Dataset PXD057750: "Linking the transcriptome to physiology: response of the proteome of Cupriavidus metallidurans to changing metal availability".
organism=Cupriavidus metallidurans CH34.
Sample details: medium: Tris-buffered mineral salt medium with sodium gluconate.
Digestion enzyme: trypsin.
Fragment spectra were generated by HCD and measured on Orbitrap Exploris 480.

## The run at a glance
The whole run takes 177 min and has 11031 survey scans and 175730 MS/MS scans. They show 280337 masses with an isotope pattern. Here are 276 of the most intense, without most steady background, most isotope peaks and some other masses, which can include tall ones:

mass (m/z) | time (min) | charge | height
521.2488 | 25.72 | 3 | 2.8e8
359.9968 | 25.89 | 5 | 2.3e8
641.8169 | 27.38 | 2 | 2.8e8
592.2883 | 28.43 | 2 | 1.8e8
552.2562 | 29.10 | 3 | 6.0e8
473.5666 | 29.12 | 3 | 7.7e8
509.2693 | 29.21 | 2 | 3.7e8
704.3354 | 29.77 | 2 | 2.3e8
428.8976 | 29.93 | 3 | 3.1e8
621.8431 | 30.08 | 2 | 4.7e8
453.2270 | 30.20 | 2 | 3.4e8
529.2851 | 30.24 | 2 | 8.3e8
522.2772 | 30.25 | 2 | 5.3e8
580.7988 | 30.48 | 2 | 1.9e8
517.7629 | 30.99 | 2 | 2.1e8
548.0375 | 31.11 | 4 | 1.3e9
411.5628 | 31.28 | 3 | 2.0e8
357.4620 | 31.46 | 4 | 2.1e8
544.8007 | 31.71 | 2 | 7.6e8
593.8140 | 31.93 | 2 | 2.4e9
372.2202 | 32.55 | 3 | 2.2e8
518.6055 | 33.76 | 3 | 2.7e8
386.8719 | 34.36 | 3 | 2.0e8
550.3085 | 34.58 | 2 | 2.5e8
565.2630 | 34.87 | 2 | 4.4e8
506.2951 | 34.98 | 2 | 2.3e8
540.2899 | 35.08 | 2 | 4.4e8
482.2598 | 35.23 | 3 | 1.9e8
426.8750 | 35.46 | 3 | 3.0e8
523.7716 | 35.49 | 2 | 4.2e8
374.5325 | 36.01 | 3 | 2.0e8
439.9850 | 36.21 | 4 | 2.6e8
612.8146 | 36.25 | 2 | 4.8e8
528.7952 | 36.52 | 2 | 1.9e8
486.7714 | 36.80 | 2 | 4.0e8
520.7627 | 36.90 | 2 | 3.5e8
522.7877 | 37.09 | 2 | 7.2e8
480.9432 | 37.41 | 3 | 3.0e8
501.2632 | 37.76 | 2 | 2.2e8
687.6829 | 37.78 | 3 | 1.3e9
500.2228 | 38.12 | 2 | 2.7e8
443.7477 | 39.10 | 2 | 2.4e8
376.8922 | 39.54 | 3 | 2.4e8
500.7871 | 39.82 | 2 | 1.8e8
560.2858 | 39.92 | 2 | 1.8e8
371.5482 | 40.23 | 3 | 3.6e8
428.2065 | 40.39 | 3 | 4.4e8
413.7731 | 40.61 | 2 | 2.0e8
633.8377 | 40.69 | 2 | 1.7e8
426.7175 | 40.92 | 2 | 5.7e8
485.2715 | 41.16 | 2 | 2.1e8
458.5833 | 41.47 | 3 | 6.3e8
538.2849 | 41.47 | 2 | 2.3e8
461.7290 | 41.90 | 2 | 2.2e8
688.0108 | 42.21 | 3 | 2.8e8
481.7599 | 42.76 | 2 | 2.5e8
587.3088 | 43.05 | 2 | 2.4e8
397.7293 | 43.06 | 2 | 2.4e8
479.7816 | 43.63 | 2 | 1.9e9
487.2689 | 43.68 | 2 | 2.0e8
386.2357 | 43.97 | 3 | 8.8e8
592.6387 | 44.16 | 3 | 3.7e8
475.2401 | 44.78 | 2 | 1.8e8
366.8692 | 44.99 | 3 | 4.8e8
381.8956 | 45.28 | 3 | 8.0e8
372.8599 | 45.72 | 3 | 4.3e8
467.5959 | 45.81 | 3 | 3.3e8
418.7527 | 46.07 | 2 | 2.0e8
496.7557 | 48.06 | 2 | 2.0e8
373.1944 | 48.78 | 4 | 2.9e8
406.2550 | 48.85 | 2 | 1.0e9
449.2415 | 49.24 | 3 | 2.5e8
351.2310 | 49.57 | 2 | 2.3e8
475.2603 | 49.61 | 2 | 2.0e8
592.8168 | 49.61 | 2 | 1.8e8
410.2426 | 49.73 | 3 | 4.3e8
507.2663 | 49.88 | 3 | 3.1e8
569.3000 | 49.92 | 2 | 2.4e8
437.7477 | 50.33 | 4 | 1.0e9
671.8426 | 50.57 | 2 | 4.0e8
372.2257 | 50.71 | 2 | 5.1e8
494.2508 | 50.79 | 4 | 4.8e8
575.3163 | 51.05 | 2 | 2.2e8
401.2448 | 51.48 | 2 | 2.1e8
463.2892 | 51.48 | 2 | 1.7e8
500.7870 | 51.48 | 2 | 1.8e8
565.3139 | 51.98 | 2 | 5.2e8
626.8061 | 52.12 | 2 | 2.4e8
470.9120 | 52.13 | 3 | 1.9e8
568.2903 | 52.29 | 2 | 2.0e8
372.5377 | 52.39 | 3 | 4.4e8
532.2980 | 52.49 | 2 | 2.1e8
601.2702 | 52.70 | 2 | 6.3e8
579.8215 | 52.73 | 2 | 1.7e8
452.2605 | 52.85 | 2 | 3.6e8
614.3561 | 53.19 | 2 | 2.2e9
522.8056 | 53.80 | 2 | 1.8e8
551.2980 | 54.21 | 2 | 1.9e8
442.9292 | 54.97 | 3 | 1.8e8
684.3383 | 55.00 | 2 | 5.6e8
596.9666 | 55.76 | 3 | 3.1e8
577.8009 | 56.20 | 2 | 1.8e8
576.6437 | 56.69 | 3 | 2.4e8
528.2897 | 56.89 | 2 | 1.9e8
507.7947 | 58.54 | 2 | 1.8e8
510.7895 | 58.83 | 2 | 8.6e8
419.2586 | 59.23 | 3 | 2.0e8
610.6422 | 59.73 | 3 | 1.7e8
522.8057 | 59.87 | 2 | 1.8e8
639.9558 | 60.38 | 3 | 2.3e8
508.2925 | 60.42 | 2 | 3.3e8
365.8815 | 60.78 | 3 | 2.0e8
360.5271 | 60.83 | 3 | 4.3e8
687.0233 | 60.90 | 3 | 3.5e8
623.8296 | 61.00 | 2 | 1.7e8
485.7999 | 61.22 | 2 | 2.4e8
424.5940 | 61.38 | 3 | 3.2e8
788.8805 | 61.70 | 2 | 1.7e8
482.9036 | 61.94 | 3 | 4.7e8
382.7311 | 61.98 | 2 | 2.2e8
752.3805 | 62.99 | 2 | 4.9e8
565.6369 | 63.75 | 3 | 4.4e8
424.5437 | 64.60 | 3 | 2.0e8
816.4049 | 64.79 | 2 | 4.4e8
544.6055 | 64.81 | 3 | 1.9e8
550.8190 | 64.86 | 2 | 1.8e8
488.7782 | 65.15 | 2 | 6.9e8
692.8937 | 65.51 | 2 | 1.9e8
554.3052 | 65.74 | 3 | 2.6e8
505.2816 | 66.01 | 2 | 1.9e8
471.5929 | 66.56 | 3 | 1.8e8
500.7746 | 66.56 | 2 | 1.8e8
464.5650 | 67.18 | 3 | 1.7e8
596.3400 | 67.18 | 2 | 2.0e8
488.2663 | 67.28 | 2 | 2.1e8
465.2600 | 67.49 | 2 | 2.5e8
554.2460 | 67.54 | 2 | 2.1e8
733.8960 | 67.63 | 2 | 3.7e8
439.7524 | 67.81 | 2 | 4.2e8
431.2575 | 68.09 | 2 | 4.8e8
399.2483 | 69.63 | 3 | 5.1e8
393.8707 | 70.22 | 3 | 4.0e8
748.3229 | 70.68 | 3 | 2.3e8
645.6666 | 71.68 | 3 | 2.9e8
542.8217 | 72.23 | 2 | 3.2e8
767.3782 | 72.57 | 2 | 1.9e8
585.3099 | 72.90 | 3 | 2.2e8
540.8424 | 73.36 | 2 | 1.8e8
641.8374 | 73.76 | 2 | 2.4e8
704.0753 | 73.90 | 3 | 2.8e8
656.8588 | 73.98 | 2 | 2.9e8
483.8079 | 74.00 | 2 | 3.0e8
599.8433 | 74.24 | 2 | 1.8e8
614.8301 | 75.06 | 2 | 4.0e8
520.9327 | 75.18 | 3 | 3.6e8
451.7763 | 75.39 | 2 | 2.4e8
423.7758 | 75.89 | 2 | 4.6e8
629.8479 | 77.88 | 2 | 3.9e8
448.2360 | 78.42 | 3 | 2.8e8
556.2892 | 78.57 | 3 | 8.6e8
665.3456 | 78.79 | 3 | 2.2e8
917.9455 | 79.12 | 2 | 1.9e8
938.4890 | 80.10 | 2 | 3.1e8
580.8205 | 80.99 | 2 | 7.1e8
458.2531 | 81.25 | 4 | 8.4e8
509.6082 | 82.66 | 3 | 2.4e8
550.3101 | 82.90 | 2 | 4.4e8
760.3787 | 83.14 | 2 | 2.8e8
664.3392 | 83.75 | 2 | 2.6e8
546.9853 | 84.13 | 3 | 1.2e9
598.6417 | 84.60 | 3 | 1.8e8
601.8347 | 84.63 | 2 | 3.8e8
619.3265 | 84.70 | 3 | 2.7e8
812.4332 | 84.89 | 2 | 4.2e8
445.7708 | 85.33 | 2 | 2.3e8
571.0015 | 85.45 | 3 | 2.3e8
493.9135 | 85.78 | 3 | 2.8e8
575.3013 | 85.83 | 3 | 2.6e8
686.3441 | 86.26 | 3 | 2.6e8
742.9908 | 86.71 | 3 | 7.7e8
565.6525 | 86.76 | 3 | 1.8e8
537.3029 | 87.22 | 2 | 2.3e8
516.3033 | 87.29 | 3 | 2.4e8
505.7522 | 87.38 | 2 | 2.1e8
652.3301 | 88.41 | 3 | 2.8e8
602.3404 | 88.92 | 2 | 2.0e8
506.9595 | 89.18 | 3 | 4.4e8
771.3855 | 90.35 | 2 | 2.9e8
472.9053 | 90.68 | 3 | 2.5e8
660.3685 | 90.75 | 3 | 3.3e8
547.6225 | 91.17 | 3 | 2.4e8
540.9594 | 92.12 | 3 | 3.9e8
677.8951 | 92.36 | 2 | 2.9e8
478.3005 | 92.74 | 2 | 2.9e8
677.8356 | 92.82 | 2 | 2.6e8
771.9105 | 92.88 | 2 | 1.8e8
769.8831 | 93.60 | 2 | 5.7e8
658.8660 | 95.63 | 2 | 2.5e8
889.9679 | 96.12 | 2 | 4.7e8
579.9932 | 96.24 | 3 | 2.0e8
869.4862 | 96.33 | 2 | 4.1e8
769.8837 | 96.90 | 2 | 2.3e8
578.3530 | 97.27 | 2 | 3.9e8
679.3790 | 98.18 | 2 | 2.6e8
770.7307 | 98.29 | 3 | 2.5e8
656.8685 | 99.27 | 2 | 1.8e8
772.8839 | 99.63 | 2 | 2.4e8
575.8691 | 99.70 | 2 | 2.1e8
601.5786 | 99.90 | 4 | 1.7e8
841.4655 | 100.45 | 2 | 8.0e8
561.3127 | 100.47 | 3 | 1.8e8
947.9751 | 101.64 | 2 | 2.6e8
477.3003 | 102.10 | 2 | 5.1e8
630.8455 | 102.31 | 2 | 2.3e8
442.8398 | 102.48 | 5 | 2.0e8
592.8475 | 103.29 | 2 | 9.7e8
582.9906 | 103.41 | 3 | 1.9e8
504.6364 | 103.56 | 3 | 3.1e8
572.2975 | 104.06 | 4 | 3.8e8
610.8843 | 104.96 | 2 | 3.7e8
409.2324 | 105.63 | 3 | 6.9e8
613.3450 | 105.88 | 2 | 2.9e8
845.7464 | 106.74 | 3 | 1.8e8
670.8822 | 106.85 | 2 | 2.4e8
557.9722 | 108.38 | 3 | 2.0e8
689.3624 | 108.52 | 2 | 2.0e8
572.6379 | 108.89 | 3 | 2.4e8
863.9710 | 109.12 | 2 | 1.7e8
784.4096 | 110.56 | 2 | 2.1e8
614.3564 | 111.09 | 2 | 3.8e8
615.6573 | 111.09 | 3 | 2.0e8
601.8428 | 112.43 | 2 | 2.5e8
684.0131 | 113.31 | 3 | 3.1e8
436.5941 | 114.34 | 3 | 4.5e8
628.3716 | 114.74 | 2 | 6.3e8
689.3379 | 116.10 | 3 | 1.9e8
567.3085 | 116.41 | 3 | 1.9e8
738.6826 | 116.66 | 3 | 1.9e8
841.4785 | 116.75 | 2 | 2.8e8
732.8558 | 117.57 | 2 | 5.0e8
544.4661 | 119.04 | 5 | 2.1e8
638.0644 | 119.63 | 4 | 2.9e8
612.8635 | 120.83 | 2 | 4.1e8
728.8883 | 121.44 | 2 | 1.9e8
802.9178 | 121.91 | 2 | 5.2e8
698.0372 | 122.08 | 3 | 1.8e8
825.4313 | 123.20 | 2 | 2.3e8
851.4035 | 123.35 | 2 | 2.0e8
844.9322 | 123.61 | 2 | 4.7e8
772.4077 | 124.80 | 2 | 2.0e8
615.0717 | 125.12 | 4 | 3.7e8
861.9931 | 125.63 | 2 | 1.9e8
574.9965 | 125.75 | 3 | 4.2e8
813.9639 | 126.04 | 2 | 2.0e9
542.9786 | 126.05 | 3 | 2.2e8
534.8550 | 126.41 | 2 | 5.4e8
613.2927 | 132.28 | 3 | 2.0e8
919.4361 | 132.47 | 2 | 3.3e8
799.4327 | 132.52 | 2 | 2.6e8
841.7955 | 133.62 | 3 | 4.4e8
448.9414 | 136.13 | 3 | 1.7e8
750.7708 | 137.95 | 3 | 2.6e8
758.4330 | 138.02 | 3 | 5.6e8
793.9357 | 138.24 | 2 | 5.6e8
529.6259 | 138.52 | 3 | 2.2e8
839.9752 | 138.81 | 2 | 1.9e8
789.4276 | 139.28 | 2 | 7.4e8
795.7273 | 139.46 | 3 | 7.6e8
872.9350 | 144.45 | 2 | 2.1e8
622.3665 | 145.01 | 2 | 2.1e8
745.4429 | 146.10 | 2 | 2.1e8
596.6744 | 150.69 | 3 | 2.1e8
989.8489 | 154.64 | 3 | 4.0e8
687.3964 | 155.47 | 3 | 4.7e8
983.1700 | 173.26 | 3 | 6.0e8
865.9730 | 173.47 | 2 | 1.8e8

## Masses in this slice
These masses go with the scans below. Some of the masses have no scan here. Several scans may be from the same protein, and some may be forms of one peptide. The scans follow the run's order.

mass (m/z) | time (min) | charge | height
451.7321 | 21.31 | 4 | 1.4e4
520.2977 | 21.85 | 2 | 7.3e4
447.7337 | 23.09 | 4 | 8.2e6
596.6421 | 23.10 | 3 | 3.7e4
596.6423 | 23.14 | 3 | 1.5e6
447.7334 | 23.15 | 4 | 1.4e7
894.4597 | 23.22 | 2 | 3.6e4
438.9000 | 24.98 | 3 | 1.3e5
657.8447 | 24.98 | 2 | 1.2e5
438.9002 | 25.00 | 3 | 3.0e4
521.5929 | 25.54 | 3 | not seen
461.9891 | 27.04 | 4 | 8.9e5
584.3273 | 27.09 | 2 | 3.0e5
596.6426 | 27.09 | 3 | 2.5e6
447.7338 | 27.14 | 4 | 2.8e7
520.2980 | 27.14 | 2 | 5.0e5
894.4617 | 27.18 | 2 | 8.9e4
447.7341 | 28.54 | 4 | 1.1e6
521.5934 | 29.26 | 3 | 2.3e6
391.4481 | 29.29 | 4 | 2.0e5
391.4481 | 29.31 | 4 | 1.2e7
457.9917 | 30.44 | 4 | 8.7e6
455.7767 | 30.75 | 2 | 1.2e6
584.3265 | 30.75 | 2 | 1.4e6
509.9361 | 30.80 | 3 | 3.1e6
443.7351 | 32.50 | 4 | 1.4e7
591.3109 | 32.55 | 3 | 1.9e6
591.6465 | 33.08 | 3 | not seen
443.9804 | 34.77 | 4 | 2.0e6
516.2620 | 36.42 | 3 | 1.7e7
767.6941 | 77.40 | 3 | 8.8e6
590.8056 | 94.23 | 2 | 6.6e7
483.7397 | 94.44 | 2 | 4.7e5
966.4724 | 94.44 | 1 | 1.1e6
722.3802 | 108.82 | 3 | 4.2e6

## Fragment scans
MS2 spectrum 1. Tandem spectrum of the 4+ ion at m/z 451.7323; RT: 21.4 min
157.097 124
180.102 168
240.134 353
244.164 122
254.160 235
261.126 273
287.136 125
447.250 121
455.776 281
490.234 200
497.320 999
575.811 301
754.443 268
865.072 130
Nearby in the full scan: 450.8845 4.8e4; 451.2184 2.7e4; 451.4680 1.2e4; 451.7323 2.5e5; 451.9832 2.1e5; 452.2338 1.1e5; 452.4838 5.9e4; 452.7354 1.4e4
Putative IDs:
1. IM[Oxidation]TQM[Oxidation]QEGVEKPRPK, probability 90%
Explained peaks: [(157.097, "int. GV"), (244.164, "y2"), (254.160, "int. PR"), (261.126, "b2"), (455.776, "y8^2"), (490.234, "b4"), (497.320, "y4"), (575.811, "y10-17^2"), (754.443, "y6")]

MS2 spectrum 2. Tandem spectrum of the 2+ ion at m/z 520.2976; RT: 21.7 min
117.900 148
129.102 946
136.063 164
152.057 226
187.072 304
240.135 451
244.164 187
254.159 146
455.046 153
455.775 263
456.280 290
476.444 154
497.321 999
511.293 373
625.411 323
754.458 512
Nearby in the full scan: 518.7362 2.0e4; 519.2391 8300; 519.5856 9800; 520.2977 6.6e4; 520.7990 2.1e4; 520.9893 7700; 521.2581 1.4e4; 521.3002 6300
Compared with scan 1, this peptide measures about 764.32 Da lighter. The peaks in common include scan 1's y2, y4, y6 and y8^2.
Putative IDs:
1. EGVEKPRPK, probability 99%
Explained peaks: [(129.102, "y1-18"), (187.072, "b2"), (244.164, "y2"), (254.159, "int. PR"), (455.775, "y8^2"), (456.280, "y8^2 isotope"), (497.321, "y4"), (511.293, "precursor-18^2"), (625.411, "y5"), (754.458, "y6")]

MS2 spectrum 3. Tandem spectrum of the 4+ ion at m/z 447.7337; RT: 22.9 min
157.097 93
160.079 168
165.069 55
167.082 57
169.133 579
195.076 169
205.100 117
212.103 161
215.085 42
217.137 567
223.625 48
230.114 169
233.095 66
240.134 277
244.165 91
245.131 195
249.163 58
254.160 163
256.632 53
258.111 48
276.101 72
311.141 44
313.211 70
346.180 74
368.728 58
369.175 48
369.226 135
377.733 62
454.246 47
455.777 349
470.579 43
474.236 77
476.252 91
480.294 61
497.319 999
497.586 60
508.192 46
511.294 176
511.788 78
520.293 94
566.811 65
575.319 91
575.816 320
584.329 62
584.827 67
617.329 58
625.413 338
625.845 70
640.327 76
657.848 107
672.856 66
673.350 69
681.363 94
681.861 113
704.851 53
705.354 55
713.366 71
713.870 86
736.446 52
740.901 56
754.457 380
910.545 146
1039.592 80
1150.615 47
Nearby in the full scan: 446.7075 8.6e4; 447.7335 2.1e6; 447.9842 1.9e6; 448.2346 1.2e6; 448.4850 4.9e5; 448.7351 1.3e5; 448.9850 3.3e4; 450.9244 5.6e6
Against scan 1, this peptide measures about 15.99 Da lighter. Recurring here: scan 1's y2, y4, y6 and y8^2. Moved by the same mass: scan 1's b2 to 245.131, b4 to 474.236.
Putative IDs:
1. IMTQM[Oxidation]QEGVEKPRPK, probability 99%
Explained peaks: [(157.097, "int. GV"), (205.100, "int. MT-28"), (212.103, "int. TQ-18"), (215.085, "int. MT-18"), (217.137, "a2"), (230.114, "int. TQ"), (233.095, "int. MT"), (244.165, "y2"), (245.131, "b2"), (249.163, "y4^2"), (254.160, "int. PR"), (276.101, "int. QM[Oxidation]"), (313.211, "y5^2"), (346.180, "b3"), (368.728, "y6-18^2"), (377.733, "y6^2"), (455.777, "y8^2"), (474.236, "b4"), (480.294, "y4-17"), (497.319, "y4"), (508.192, "int. MTQM[Oxidation]"), (511.294, "y9-18^2"), (511.788, "y9-17^2"), (520.293, "y9^2"), (575.319, "y10-18^2"), (575.816, "y10-17^2"), (584.329, "y10^2"), (584.827, "y10^2 isotope"), (625.413, "y5"), (625.845, "y11-64^2"), (657.848, "y11^2"), (713.366, "y12-17^2"), (713.870, "y12-17^2 isotope"), (736.446, "y6-18"), (754.457, "y6"), (910.545, "y8"), (1039.592, "y9"), (1150.615, "y10-17")]

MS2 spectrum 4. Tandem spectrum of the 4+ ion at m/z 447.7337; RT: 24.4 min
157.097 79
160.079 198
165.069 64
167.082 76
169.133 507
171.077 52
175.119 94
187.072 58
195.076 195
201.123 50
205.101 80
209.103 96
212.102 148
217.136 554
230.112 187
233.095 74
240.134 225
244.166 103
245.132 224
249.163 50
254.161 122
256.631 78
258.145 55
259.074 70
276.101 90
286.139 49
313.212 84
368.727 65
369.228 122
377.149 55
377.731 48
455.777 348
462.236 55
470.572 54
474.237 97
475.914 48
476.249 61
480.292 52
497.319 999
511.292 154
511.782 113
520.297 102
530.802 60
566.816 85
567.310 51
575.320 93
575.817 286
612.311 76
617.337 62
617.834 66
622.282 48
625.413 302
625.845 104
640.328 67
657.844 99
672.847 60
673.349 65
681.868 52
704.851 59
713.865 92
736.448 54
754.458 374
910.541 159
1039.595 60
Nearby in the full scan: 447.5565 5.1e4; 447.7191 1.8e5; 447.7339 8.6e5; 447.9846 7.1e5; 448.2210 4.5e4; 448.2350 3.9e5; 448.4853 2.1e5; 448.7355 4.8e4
Same precursor as scan 3, but 2 min later. Shared peaks include scan 3's y5^2, y6, y6^2, y8, y8^2, y9, y9^2 and y11^2.
Putative IDs:
1. IMTQM[Oxidation]QEGVEKPRPK, probability 99%
Explained peaks: [(157.097, "int. GV"), (187.072, "int. EG"), (205.101, "int. MT-28"), (212.102, "int. TQ-18"), (217.136, "a2"), (230.112, "int. TQ"), (233.095, "int. MT"), (240.134, "int. EK-18"), (244.166, "y2"), (245.132, "b2"), (249.163, "y4^2"), (254.161, "int. PR"), (258.145, "int. EK"), (276.101, "int. QM[Oxidation]"), (286.139, "int. EGV"), (313.212, "y5^2"), (368.727, "y6-18^2"), (377.149, "int. TQM[Oxidation]"), (377.731, "y6^2"), (455.777, "y8^2"), (474.237, "b4"), (480.292, "y4-17"), (497.319, "y4"), (511.292, "y9-18^2"), (511.782, "y9-17^2"), (520.297, "y9^2"), (575.320, "y10-18^2"), (575.817, "y10-17^2"), (625.413, "y5"), (625.845, "y11-64^2"), (657.844, "y11^2"), (736.448, "y6-18"), (754.458, "y6"), (910.541, "y8"), (1039.595, "y9")]

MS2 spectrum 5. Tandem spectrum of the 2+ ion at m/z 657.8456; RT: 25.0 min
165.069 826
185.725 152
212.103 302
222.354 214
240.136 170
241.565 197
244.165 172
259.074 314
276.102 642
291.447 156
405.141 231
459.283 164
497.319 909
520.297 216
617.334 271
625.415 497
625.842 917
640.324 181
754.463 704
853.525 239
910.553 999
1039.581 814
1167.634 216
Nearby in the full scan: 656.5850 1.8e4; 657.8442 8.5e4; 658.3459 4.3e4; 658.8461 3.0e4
Relative to scan 3, this peptide measures about 473.23 Da lighter. Shared peaks include that scan's y2, y4, y5, y6, y8, y9 and y9^2.
Putative IDs:
1. M[Oxidation]QEGVEKPRPK, probability 99%
Explained peaks: [(212.103, "b2-64"), (244.165, "y2"), (259.074, "b2-17"), (276.102, "b2"), (405.141, "b3"), (497.319, "y4"), (520.297, "y9^2"), (625.415, "y5"), (625.842, "precursor-64^2"), (754.463, "y6"), (853.525, "y7"), (910.553, "y8"), (1039.581, "y9"), (1167.634, "y10")]

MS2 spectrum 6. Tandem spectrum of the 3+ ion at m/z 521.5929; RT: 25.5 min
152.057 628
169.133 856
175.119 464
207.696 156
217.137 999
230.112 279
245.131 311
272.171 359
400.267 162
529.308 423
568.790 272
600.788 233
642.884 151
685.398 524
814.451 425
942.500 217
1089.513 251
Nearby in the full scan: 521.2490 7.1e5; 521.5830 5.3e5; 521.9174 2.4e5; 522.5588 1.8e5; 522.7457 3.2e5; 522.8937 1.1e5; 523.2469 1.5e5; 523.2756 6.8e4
Against scan 3, the neutral mass is about 225.15 Da lighter. The peaks in common include scan 3's b2. Shifted by that mass: scan 3's y4 to 272.171 (y2 here), y5 to 400.267 (y3 here), y6 to 529.308 (y4 here), y8 to 685.398 (y6 here).
Putative IDs:
1. IMTQM[Oxidation]QEGVEKPR, probability 95%
Explained peaks: [(175.119, "y1"), (217.137, "a2"), (230.112, "int. TQ"), (245.131, "b2"), (272.171, "y2"), (400.267, "y3"), (529.308, "y4"), (600.788, "y10-17^2"), (685.398, "y6"), (942.500, "y8")]

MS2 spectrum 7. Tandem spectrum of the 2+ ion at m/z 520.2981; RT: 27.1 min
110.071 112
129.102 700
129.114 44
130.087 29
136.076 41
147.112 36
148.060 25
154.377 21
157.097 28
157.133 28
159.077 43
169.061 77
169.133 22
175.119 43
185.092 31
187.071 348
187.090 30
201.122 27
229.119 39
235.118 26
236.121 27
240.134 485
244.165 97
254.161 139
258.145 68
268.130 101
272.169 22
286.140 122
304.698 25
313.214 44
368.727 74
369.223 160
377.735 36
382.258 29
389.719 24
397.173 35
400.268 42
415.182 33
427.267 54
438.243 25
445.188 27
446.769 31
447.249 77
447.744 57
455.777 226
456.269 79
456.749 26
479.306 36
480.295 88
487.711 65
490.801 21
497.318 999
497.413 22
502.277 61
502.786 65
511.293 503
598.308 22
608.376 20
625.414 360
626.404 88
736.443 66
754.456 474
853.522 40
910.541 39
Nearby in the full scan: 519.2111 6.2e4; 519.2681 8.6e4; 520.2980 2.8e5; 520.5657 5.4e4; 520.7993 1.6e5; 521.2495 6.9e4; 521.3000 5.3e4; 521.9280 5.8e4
Same precursor as scan 2, but 5 min later. Recurring here: scan 2's b2, y2, y4, y5, y6 and y8^2.
Putative IDs:
1. EGVEKPRPK, probability 99%
Explained peaks: [(129.102, "y1-18"), (129.114, "Imm-R"), (130.087, "y1-17"), (147.112, "y1"), (157.097, "int. GV"), (159.077, "a2"), (169.061, "b2-18"), (187.071, "b2"), (201.122, "int. VE-28"), (229.119, "int. VE"), (244.165, "y2"), (254.161, "int. PR"), (258.145, "a3"), (268.130, "b3-18"), (286.140, "b3"), (304.698, "y5-17^2"), (313.214, "y5^2"), (368.727, "y6-18^2"), (369.223, "y6-17^2"), (377.735, "y6^2"), (382.258, "y3-18"), (389.719, "b7-18^2"), (397.173, "b4-18"), (400.268, "y3"), (415.182, "b4"), (427.267, "y7^2"), (438.243, "b8-18^2"), (446.769, "y8-18^2"), (447.249, "b8^2"), (455.777, "y8^2"), (479.306, "y4-18"), (480.295, "y4-17"), (497.318, "y4"), (511.293, "precursor-18^2"), (608.376, "y5-17"), (625.414, "y5"), (736.443, "y6-18"), (754.456, "y6"), (853.522, "y7"), (910.541, "y8")]

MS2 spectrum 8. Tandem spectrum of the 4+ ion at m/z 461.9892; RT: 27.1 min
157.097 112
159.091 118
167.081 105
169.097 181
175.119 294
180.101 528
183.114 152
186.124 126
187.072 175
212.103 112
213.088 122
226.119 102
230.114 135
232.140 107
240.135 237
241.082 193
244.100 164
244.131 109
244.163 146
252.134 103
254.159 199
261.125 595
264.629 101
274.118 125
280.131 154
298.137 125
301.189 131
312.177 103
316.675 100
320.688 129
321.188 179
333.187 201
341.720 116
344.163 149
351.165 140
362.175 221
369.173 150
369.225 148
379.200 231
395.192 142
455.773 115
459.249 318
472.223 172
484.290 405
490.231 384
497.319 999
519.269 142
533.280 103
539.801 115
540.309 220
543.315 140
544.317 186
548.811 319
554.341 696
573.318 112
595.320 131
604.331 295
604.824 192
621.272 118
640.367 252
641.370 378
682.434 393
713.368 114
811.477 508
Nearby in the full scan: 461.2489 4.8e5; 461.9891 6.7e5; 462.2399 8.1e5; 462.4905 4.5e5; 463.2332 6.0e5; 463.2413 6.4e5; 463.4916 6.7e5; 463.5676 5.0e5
Relative to scan 1, this peptide measures about 41.03 Da heavier. Shared peaks include scan 1's b2, b4, y2 and y4.
Putative IDs:
1. IM[Oxidation]TQMQEGVEK[Carbamidomethyl]PRPK, probability 60%
2. IM[Oxidation]TQMQEGVEKPRPK[Carbamidomethyl], probability 10%
Same sequence; the site is what is uncertain.
Explained peaks (first sequence): [(244.163, "y2"), (261.125, "b2"), (341.720, "y5^2"), (344.163, "b3-18"), (362.175, "b3"), (455.773, "y7^2"), (472.223, "b4-18"), (484.290, "y8^2"), (490.231, "b4"), (497.319, "y4"), (539.801, "y9-18^2"), (548.811, "y9^2"), (604.331, "y10-17^2"), (621.272, "b5"), (682.434, "y5"), (811.477, "y6")]

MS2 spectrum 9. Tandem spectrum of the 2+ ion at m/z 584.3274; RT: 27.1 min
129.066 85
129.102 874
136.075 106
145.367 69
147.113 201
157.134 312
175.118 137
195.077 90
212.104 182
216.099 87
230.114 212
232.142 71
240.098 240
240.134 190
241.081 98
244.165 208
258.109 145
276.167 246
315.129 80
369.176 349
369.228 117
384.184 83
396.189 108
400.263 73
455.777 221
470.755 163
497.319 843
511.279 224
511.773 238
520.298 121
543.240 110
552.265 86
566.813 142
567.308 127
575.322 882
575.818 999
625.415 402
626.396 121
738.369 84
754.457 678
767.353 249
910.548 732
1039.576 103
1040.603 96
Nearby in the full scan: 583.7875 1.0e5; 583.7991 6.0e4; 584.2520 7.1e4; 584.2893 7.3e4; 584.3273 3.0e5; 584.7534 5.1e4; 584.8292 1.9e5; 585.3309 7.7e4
Compared with scan 7, this peptide measures about 128.06 Da heavier. Recurring here: that scan's y1, y2, y3, y4, y5, y6, y8 and y8^2. Shifted by that mass, divided by the ion's charge: scan 7's b2 to 315.129 (b3 here), b4 to 543.240 (b5 here), b8^2 to 511.279 (b9^2 here).
Putative IDs:
1. QEGVEKPRPK, probability 99%
Explained peaks: [(129.102, "y1-18"), (147.113, "y1"), (230.114, "a2"), (240.098, "b2-18"), (241.081, "b2-17"), (244.165, "y2"), (258.109, "b2"), (315.129, "b3"), (396.189, "b4-18"), (400.263, "y3"), (455.777, "y8^2"), (497.319, "y4"), (511.279, "b9^2"), (520.298, "y9^2"), (543.240, "b5"), (575.322, "precursor-18^2"), (575.818, "precursor-17^2"), (625.415, "y5"), (754.457, "y6"), (910.548, "y8"), (1039.576, "y9")]

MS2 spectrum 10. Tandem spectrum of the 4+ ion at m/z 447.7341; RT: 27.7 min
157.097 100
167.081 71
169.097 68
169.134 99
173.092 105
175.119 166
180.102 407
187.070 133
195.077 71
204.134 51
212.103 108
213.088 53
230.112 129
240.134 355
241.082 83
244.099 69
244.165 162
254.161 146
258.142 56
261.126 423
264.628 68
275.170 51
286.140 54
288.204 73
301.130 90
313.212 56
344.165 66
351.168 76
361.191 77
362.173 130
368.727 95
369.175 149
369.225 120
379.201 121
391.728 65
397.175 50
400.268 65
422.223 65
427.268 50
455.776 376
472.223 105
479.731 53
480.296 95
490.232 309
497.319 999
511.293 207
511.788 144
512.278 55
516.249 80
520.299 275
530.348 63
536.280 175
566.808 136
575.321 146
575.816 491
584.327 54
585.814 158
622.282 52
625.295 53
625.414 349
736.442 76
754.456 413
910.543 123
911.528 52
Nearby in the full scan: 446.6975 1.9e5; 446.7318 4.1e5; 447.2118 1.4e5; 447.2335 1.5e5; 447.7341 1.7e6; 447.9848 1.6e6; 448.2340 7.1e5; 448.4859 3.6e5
The same precursor as scan 3, but 5 min later. A modification may sit on another residue here, which would move the fragments between the two sites. The peaks in common include scan 3's y4, y5, y5^2, y6, y8, y8^2, y9^2 and y10^2.
Putative IDs:
1. IM[Oxidation]TQMQEGVEKPRPK, probability 99%
Explained peaks: [(157.097, "int. GV"), (187.070, "int. EG"), (212.103, "int. TQ-18"), (230.112, "int. TQ"), (240.134, "int. EK-18"), (244.165, "y2"), (254.161, "int. PR"), (258.142, "int. EK"), (261.126, "b2"), (286.140, "int. EGV"), (313.212, "y5^2"), (344.165, "b3-18"), (362.173, "b3"), (368.727, "y6-18^2"), (400.268, "y3"), (427.268, "y7^2"), (455.776, "y8^2"), (472.223, "b4-18"), (480.296, "y4-17"), (490.232, "b4"), (497.319, "y4"), (511.293, "y9-18^2"), (511.788, "y9-17^2"), (520.299, "y9^2"), (575.321, "y10-18^2"), (575.816, "y10-17^2"), (584.327, "y10^2"), (625.414, "y5"), (736.442, "y6-18"), (754.456, "y6"), (910.543, "y8")]

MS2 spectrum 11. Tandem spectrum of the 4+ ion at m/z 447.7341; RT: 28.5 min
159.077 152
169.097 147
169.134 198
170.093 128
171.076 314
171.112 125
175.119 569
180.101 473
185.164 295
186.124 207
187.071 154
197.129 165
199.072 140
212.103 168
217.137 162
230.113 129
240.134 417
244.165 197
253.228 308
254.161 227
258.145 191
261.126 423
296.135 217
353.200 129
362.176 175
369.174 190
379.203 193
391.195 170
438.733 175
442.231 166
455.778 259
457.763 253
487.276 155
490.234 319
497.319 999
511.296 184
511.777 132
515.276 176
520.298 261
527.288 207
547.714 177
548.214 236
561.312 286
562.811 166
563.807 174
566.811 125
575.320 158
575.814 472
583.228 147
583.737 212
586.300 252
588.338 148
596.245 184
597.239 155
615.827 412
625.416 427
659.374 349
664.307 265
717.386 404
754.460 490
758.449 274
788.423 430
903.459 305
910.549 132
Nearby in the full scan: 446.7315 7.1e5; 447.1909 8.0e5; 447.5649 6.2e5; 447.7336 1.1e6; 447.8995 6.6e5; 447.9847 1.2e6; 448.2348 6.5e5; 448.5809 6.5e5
The same precursor as scan 10. The peaks in common include that scan's b4, y2, y4, y5, y6, y8, y8^2 and y9^2.
Putative IDs:
1. IM[Oxidation]TQMQEGVEKPRPK, probability 98%
Explained peaks: [(197.129, "b2-64"), (244.165, "y2"), (261.126, "b2"), (362.176, "b3"), (455.778, "y8^2"), (490.234, "b4"), (497.319, "y4"), (511.296, "y9-18^2"), (520.298, "y9^2"), (575.320, "y10-18^2"), (575.814, "y10-17^2"), (625.416, "y5"), (754.460, "y6"), (910.549, "y8")]

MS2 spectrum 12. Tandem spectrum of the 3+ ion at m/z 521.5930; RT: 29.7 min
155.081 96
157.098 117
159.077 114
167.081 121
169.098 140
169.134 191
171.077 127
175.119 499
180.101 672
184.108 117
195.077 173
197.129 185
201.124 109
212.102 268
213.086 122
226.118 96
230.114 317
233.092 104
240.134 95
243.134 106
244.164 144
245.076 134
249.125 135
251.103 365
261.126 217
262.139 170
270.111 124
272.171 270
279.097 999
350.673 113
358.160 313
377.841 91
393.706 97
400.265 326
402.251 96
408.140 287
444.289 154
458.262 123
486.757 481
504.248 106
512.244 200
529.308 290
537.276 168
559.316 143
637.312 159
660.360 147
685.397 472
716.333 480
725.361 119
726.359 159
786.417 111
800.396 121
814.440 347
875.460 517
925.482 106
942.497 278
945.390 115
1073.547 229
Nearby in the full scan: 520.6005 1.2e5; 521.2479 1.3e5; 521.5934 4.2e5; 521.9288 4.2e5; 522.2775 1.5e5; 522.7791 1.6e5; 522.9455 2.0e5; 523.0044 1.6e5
Same precursor as scan 6, but 4 min later. A modification may sit on another residue here, which would move the fragments between the two sites. Recurring here: that scan's y1, y2, y3, y4, y6 and y8.
Putative IDs:
1. IM[Oxidation]TQMQEGVEKPR, probability 99%
Explained peaks: [(175.119, "y1"), (197.129, "b2-64"), (261.126, "b2"), (272.171, "y2"), (400.265, "y3"), (529.308, "y4"), (537.276, "y9^2"), (685.397, "y6"), (716.333, "y12-18^2"), (814.440, "y7"), (942.497, "y8"), (1073.547, "y9")]

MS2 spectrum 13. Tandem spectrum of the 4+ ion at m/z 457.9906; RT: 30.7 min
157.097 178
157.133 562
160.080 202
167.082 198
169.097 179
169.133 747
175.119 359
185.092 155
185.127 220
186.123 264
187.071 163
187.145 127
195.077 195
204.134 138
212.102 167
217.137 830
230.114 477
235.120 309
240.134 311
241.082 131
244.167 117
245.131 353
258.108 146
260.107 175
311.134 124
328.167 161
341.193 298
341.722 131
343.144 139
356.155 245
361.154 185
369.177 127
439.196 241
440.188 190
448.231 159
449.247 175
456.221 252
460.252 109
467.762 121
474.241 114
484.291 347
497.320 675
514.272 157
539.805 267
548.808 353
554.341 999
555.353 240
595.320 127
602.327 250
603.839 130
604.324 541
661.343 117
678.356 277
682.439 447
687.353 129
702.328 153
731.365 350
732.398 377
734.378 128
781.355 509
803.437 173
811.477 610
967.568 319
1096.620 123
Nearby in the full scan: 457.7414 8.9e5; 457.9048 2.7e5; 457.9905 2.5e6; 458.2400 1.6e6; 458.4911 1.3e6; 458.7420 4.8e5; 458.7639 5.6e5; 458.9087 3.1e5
Against scan 3, this peptide measures about 41.03 Da heavier. Recurring here: that scan's b2, b4, y2 and y4. Moved by the same mass, divided by the ion's charge: that scan's y11^2 to 678.356.
Putative IDs:
1. IMTQMQEGVEK[Carbamidomethyl]PRPK, probability 70%
Explained peaks: [(217.137, "a2"), (244.167, "y2"), (245.131, "b2"), (328.167, "b3-18"), (341.722, "y5^2"), (343.144, "int. MTQ-18"), (361.154, "int. MTQ"), (456.221, "b4-18"), (474.241, "b4"), (484.291, "y8^2"), (497.320, "y4"), (539.805, "y9-18^2"), (548.808, "y9^2"), (603.839, "y10-18^2"), (604.324, "y10-17^2"), (678.356, "y11^2"), (682.439, "y5"), (811.477, "y6"), (967.568, "y8"), (1096.620, "y9")]

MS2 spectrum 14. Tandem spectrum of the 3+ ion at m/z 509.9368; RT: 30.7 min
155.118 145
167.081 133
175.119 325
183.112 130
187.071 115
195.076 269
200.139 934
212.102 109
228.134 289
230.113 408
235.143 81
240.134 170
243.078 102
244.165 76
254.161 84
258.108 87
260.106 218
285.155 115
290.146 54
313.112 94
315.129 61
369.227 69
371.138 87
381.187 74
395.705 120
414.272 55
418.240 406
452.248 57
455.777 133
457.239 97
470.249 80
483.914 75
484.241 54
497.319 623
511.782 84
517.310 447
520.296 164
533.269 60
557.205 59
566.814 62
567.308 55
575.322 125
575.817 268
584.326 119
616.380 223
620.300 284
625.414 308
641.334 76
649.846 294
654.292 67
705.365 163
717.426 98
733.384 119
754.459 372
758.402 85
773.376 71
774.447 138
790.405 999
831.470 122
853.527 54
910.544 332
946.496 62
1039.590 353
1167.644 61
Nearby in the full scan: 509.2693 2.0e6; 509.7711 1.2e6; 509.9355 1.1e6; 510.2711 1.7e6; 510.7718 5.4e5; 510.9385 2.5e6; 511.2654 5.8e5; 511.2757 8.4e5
Compared with scan 9, the neutral mass is about 360.15 Da heavier. Recurring here: scan 9's y2, y4, y5, y6, y8, y8^2, y9 and y9^2.
Putative IDs:
1. TQMQEGVEKPRPK, probability 99%
Explained peaks: [(212.102, "b2-18"), (230.113, "b2"), (244.165, "y2"), (315.129, "int. QEG"), (455.777, "y8^2"), (497.319, "y4"), (511.782, "y9-17^2"), (520.296, "y9^2"), (575.322, "y10-18^2"), (575.817, "y10-17^2"), (584.326, "y10^2"), (625.414, "y5"), (641.334, "y11-17^2"), (649.846, "y11^2"), (705.365, "y12-17^2"), (754.459, "y6"), (853.527, "y7"), (910.544, "y8"), (1039.590, "y9"), (1167.644, "y10")]

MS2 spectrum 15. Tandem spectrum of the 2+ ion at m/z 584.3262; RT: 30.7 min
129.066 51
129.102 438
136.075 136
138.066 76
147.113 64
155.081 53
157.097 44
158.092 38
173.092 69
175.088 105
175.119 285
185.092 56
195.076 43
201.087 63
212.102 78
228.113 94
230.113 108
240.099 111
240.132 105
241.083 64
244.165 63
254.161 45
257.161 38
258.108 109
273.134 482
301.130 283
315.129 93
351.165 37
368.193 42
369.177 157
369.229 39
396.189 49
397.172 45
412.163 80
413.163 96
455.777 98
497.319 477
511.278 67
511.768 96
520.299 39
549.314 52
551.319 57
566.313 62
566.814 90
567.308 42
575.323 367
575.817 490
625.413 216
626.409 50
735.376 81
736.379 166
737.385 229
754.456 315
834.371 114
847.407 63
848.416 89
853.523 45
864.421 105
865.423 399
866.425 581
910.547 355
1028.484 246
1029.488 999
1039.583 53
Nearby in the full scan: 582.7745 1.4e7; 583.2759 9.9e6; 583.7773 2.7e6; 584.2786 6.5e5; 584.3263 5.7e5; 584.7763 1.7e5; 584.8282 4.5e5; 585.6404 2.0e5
Same precursor as scan 9, but 4 min later. Recurring here: that scan's y2, y4, y5, y6, y8, y8^2, y9 and y9^2.
Putative IDs:
1. QEGVEKPRPK, probability 99%
Explained peaks: [(129.102, "y1-18"), (147.113, "y1"), (230.113, "a2"), (240.099, "b2-18"), (241.083, "b2-17"), (244.165, "y2"), (258.108, "b2"), (315.129, "b3"), (396.189, "b4-18"), (397.172, "b4-17"), (455.777, "y8^2"), (497.319, "y4"), (511.278, "b9^2"), (520.299, "y9^2"), (575.323, "precursor-18^2"), (575.817, "precursor-17^2"), (625.413, "y5"), (754.456, "y6"), (853.523, "y7"), (910.547, "y8"), (1039.583, "y9")]

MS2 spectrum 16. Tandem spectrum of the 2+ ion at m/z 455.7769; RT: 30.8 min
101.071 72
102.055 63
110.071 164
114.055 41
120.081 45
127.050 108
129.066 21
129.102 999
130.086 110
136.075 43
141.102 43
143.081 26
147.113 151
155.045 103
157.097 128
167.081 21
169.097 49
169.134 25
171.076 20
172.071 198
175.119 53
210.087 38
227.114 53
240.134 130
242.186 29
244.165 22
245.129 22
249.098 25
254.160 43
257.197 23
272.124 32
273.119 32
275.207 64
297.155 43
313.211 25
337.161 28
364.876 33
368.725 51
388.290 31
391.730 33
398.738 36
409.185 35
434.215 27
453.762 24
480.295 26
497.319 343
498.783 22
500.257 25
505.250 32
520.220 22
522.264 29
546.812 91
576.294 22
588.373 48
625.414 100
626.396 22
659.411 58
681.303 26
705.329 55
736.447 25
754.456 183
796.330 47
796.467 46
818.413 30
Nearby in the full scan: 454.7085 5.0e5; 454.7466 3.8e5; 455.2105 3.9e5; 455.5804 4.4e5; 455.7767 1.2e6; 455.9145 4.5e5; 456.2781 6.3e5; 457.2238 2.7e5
Compared with scan 2, this peptide measures about 129.04 Da lighter. The peaks in common include scan 2's y2, y4, y5 and y6.
Putative IDs:
1. GVEKPRPK, probability 98%
Explained peaks: [(102.055, "Imm-E"), (129.102, "a2"), (130.086, "y1-17"), (147.113, "y1"), (157.097, "b2"), (244.165, "y2"), (254.160, "int. PR"), (313.211, "y5^2"), (368.725, "y6-18^2"), (480.295, "y4-17"), (497.319, "y4"), (625.414, "y5"), (736.447, "y6-18"), (754.456, "y6")]

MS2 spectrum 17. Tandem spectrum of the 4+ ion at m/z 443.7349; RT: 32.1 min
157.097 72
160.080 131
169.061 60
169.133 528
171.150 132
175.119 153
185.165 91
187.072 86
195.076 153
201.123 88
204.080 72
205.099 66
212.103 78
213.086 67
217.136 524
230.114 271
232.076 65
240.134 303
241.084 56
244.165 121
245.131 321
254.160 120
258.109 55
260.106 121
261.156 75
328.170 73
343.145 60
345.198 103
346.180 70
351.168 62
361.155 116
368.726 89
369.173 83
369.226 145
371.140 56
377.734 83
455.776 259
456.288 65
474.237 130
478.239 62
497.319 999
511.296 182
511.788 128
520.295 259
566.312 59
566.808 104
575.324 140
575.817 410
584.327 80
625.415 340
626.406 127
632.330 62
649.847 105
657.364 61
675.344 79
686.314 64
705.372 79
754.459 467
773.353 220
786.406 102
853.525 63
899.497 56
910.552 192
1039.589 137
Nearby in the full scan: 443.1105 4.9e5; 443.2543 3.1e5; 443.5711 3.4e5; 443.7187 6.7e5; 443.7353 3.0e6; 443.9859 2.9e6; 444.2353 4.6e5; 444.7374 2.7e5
Against scan 3, the neutral mass is about 16.00 Da lighter. The peaks in common include scan 3's y5, y6, y6^2, y8, y8^2, y9, y9^2 and y10^2. Shifted by that mass, divided by the ion's charge: that scan's y11^2 to 649.847.
Putative IDs:
1. IMTQMQEGVEKPRPK, probability 99%
Explained peaks: [(157.097, "int. GV"), (169.061, "int. EG-18"), (187.072, "int. EG"), (212.103, "int. TQ-18"), (217.136, "a2"), (230.114, "int. TQ"), (244.165, "y2"), (245.131, "b2"), (254.160, "int. PR"), (258.109, "int. QE"), (260.106, "int. QM"), (328.170, "b3-18"), (343.145, "int. MTQ-18"), (346.180, "b3"), (361.155, "int. MTQ"), (368.726, "y6-18^2"), (377.734, "y6^2"), (455.776, "y8^2"), (474.237, "b4"), (497.319, "y4"), (511.296, "y9-18^2"), (511.788, "y9-17^2"), (520.295, "y9^2"), (575.324, "y10-18^2"), (575.817, "y10-17^2"), (584.327, "y10^2"), (625.415, "y5"), (649.847, "y11^2"), (705.372, "y12-17^2"), (754.459, "y6"), (853.525, "y7"), (910.552, "y8"), (1039.589, "y9")]

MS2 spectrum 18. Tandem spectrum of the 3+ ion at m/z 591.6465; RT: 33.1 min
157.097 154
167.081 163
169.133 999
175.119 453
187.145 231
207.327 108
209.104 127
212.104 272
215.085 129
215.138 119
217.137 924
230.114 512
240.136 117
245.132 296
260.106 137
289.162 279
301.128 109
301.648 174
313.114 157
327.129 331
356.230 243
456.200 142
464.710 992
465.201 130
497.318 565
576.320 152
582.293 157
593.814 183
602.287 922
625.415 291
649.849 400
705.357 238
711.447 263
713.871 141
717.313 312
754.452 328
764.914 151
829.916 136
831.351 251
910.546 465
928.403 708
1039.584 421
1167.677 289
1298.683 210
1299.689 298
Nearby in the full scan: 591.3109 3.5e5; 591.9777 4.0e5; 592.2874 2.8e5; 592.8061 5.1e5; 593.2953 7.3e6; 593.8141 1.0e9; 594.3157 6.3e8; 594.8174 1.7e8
Putative IDs:
1. IMTQMQEGVEKPRPK as its M+1 isotope, probability 99%
Explained peaks: [(217.137, "a2"), (245.132, "b2"), (497.318, "y4"), (625.415, "y5"), (649.849, "y11^2"), (705.357, "y12-17^2"), (713.871, "y12^2"), (754.452, "y6"), (829.916, "y14^2"), (910.546, "y8"), (1039.584, "y9"), (1298.683, "y11"), (1299.689, "y11 isotope")]

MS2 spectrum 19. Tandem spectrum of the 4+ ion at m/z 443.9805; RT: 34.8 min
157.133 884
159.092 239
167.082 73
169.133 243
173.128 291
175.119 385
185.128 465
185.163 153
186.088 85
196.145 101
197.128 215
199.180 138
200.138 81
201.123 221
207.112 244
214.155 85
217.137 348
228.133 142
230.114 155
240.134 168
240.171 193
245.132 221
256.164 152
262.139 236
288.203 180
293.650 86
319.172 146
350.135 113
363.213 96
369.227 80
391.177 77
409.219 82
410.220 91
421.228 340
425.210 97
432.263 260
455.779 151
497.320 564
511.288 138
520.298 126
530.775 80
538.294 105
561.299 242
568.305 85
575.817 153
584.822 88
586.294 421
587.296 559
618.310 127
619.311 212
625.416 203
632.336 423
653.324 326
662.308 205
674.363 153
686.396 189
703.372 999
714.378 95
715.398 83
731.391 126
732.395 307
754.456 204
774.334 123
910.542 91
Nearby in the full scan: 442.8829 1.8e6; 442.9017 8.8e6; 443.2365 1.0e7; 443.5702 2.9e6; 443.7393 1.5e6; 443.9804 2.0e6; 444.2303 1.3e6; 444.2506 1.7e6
Compared with scan 17, this peptide measures about 0.98 Da heavier. The peaks in common include that scan's b2, y4, y5, y6, y8, y8^2 and y9^2. Moved by the same mass, divided by the ion's charge: that scan's y10^2 to 584.822.
Putative IDs:
1. IMTQMQ[Deamidated]EGVEKPRPK, probability 90%
2. IMTQ[Deamidated]MQEGVEKPRPK, probability 5%
Same sequence; the site is what is uncertain.
Explained peaks (first sequence): [(217.137, "a2"), (245.132, "b2"), (455.779, "y8^2"), (497.320, "y4"), (511.288, "y9-18^2"), (520.298, "y9^2"), (575.817, "y10-18^2"), (584.822, "y10^2"), (625.416, "y5"), (714.378, "y12^2"), (754.456, "y6"), (910.542, "y8")]

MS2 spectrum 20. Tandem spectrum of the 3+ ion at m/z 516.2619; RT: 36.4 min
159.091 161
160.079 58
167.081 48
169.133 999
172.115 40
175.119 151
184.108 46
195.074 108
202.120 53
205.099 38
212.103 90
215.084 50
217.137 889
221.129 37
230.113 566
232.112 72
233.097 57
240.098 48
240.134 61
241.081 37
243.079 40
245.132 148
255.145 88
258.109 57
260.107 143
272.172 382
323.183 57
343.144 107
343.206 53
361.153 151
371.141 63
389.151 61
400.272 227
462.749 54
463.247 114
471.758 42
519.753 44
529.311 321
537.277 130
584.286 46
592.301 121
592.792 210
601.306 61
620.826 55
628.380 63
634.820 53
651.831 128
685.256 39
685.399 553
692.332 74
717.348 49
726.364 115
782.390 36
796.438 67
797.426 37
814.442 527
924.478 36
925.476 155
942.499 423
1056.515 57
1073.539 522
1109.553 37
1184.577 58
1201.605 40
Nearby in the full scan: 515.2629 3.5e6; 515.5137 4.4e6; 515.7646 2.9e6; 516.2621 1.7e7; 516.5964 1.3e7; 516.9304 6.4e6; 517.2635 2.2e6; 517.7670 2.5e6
Against scan 6, the neutral mass is about 15.99 Da lighter. Recurring here: that scan's b2, y1, y2, y3, y4, y6 and y8.
Putative IDs:
1. IMTQMQEGVEKPR, probability 99%
Explained peaks: [(175.119, "y1"), (202.120, "int. TQ-28"), (205.099, "int. MT-28"), (212.103, "int. TQ-18"), (215.084, "int. MT-18"), (217.137, "a2"), (230.113, "int. TQ"), (232.112, "int. QM-28"), (233.097, "int. MT"), (240.098, "int. QE-18"), (245.132, "b2"), (255.145, "y2-17"), (258.109, "int. QE"), (260.107, "int. QM"), (272.172, "y2"), (343.144, "int. MTQ-18"), (343.206, "y6^2"), (361.153, "int. MTQ"), (371.141, "int. MQE-18"), (389.151, "int. MQE"), (400.272, "y3"), (462.749, "y8-18^2"), (463.247, "y8-17^2"), (471.758, "y8^2"), (529.311, "y4"), (537.277, "y9^2"), (592.301, "y10-18^2"), (592.792, "y10-17^2"), (601.306, "y10^2"), (628.380, "y5"), (651.831, "y11^2"), (685.399, "y6"), (717.348, "y12^2"), (796.438, "y7-18"), (797.426, "y7-17"), (814.442, "y7"), (924.478, "y8-18"), (925.476, "y8-17"), (942.499, "y8"), (1056.515, "y9-17"), (1073.539, "y9"), (1184.577, "y10-17"), (1201.605, "y10")]

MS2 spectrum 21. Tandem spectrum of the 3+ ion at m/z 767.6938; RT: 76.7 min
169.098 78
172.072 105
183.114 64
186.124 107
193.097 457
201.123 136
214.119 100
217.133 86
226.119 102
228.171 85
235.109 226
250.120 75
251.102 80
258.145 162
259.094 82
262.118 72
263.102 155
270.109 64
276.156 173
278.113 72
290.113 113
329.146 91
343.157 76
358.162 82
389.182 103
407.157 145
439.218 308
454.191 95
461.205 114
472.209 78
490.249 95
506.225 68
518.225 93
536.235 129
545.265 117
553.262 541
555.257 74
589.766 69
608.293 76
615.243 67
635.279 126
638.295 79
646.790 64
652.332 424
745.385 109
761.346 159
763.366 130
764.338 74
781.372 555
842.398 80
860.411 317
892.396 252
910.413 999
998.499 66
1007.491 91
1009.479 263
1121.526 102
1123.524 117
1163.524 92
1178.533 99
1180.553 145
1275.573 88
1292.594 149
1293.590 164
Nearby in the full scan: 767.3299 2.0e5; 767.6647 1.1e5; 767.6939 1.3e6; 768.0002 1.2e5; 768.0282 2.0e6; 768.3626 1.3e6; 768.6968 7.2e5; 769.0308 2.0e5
Putative IDs:
1. VKDGPFTDFNGNVEEVNYEK, probability 99%
Explained peaks: [(172.072, "int. NG"), (186.124, "int. NV-28"), (214.119, "int. NV"), (228.171, "b2"), (235.109, "int. DF-28"), (250.120, "int. NY-28"), (258.145, "y2-18"), (259.094, "int. EE"), (262.118, "int. FN"), (263.102, "int. DF"), (270.109, "int. DGP"), (276.156, "y2"), (278.113, "int. NY"), (358.162, "int. VEE"), (407.157, "int. NYE"), (439.218, "y3"), (461.205, "int. PFTD"), (506.225, "int. EVNY"), (536.235, "y4-17"), (553.262, "y4"), (589.766, "b11^2"), (638.295, "b12-17^2"), (646.790, "b12^2"), (652.332, "y5"), (745.385, "b7"), (763.366, "y6-18"), (764.338, "y6-17"), (781.372, "y6"), (842.398, "b8-18"), (860.411, "b8"), (892.396, "y7-18"), (910.413, "y7"), (1007.491, "b9"), (1009.479, "y8"), (1121.526, "b10"), (1123.524, "y9"), (1163.524, "y10-17"), (1178.533, "b11"), (1180.553, "y10"), (1275.573, "b12-17"), (1292.594, "b12"), (1293.590, "b12 isotope")]

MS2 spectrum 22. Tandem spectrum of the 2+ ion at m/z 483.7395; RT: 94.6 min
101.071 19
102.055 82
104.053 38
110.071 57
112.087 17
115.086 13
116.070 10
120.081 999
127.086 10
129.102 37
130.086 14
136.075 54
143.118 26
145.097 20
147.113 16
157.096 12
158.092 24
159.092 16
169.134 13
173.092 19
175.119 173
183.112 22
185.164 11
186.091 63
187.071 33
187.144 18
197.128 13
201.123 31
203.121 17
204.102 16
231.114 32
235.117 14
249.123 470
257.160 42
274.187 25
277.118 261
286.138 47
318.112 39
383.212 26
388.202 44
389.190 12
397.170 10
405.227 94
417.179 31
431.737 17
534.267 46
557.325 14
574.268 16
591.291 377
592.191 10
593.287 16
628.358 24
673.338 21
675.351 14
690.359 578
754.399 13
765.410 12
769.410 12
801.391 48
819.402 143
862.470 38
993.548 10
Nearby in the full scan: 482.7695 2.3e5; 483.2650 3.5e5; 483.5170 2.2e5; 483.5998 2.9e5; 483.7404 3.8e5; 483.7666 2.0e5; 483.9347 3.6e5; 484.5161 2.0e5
Putative IDs:
1. FEVGEMVR, probability 99%
Explained peaks: [(102.055, "Imm-E"), (104.053, "Imm-M"), (112.087, "Imm-R-17"), (120.081, "Imm-F"), (129.102, "int. VG-28"), (157.096, "int. VG"), (158.092, "y1-17"), (175.119, "y1"), (187.071, "int. GE"), (203.121, "int. MV-28"), (231.114, "int. MV"), (249.123, "a2"), (257.160, "y2-17"), (274.187, "y2"), (277.118, "b2"), (286.138, "int. EVG"), (318.112, "int. GEM"), (388.202, "y3-17"), (405.227, "y3"), (417.179, "int. VGEM"), (534.267, "y4"), (574.268, "y5-17"), (591.291, "y5"), (673.338, "y6-17"), (690.359, "y6"), (801.391, "y7-18"), (819.402, "y7")]

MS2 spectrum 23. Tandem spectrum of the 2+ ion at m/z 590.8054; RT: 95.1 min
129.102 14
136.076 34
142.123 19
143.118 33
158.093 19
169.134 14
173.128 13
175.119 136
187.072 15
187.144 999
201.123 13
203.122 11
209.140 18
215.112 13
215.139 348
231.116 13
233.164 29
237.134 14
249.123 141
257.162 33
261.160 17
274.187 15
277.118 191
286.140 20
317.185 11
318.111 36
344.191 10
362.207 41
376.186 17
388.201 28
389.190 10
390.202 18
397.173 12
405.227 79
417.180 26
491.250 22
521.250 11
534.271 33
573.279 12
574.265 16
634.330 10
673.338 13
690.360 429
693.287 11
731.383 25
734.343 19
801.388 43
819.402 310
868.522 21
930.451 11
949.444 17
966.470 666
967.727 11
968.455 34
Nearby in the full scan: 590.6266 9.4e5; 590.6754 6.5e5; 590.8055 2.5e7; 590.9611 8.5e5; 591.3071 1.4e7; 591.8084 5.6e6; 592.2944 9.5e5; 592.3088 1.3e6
Against scan 22, this peptide measures about 214.13 Da heavier. The peaks in common include that scan's y1, y2, y3, y4, y6 and y7. Moved by the same mass: that scan's b2 to 491.250 (b4 here).
Putative IDs:
1. TLFEVGEMVR, probability 99%
Explained peaks: [(158.093, "y1-17"), (175.119, "y1"), (187.072, "int. GE"), (187.144, "a2"), (203.122, "int. MV-28"), (215.139, "b2"), (231.116, "int. MV"), (233.164, "int. LF-28"), (249.123, "int. FE-28"), (257.162, "y2-17"), (261.160, "int. LF"), (274.187, "y2"), (277.118, "int. FE"), (286.140, "int. EVG"), (318.111, "int. GEM"), (362.207, "b3"), (376.186, "int. FEV"), (388.201, "y3-17"), (390.202, "int. LFE"), (405.227, "y3"), (417.180, "int. VGEM"), (491.250, "b4"), (534.271, "y4"), (573.279, "y5-18"), (574.265, "y5-17"), (673.338, "y6-17"), (690.360, "y6"), (801.388, "y7-18"), (819.402, "y7"), (949.444, "y8-17"), (966.470, "y8")]

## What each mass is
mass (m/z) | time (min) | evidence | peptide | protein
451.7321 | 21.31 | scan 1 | IM[Oxidation]TQM[Oxidation]QEGVEKPRPK | nusG
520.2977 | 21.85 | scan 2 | EGVEKPRPK | nusG
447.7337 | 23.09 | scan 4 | IMTQM[Oxidation]QEGVEKPRPK | nusG
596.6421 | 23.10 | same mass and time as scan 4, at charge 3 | IMTQM[Oxidation]QEGVEKPRPK | nusG
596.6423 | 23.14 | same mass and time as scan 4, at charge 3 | IMTQM[Oxidation]QEGVEKPRPK | nusG
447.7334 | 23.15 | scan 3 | IMTQM[Oxidation]QEGVEKPRPK | nusG
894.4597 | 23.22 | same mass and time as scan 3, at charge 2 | IMTQM[Oxidation]QEGVEKPRPK | nusG
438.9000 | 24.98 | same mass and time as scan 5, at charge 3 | M[Oxidation]QEGVEKPRPK | nusG
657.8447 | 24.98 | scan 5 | M[Oxidation]QEGVEKPRPK | nusG
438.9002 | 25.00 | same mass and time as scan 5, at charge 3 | M[Oxidation]QEGVEKPRPK | nusG
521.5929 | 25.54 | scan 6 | IMTQM[Oxidation]QEGVEKPR | nusG
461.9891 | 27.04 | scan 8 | IM[Oxidation]TQMQEGVEK[Carbamidomethyl]PRPK (uncertain) | nusG, if the peptide is right
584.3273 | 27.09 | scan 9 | QEGVEKPRPK | nusG
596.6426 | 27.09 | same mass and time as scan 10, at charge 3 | IM[Oxidation]TQMQEGVEKPRPK | nusG
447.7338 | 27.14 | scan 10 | IM[Oxidation]TQMQEGVEKPRPK | nusG
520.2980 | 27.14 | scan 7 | EGVEKPRPK | nusG
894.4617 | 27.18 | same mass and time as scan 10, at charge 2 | IM[Oxidation]TQMQEGVEKPRPK | nusG
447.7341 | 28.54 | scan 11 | IM[Oxidation]TQMQEGVEKPRPK | nusG
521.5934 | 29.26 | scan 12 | IM[Oxidation]TQMQEGVEKPR | nusG
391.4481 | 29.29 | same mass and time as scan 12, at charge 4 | IM[Oxidation]TQMQEGVEKPR | nusG
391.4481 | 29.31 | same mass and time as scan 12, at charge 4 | IM[Oxidation]TQMQEGVEKPR | nusG
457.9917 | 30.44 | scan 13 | IMTQMQEGVEK[Carbamidomethyl]PRPK (uncertain) | nusG, if the peptide is right
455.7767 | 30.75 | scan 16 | GVEKPRPK | nusG
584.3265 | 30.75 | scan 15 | QEGVEKPRPK | nusG
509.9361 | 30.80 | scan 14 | TQMQEGVEKPRPK | nusG
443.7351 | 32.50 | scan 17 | IMTQMQEGVEKPRPK | nusG
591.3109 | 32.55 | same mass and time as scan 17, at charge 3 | IMTQMQEGVEKPRPK | nusG
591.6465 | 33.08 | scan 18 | IMTQMQEGVEKPRPK as its M+1 isotope | nusG
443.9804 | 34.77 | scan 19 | IMTQMQ[Deamidated]EGVEKPRPK (site uncertain) | nusG
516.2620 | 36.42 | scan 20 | IMTQMQEGVEKPR | nusG
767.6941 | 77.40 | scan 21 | VKDGPFTDFNGNVEEVNYEK | nusG
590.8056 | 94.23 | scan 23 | TLFEVGEMVR | nusG
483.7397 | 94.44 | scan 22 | FEVGEMVR | nusG
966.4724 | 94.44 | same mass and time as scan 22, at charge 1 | FEVGEMVR | nusG
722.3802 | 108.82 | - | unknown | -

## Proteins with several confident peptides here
- Scans 1, 2, 3, 4, 5, 6, 7, 9, 10, 11, 12, 14, 15, 16, 17, 18, 19, 20, 21, 22 and 23: 10 peptides of Transcription termination/antitermination protein NusG (nusG, Q1LI15). These scans cover residues 123-167 of its 193 residues. Scans 8 and 13 may belong here too.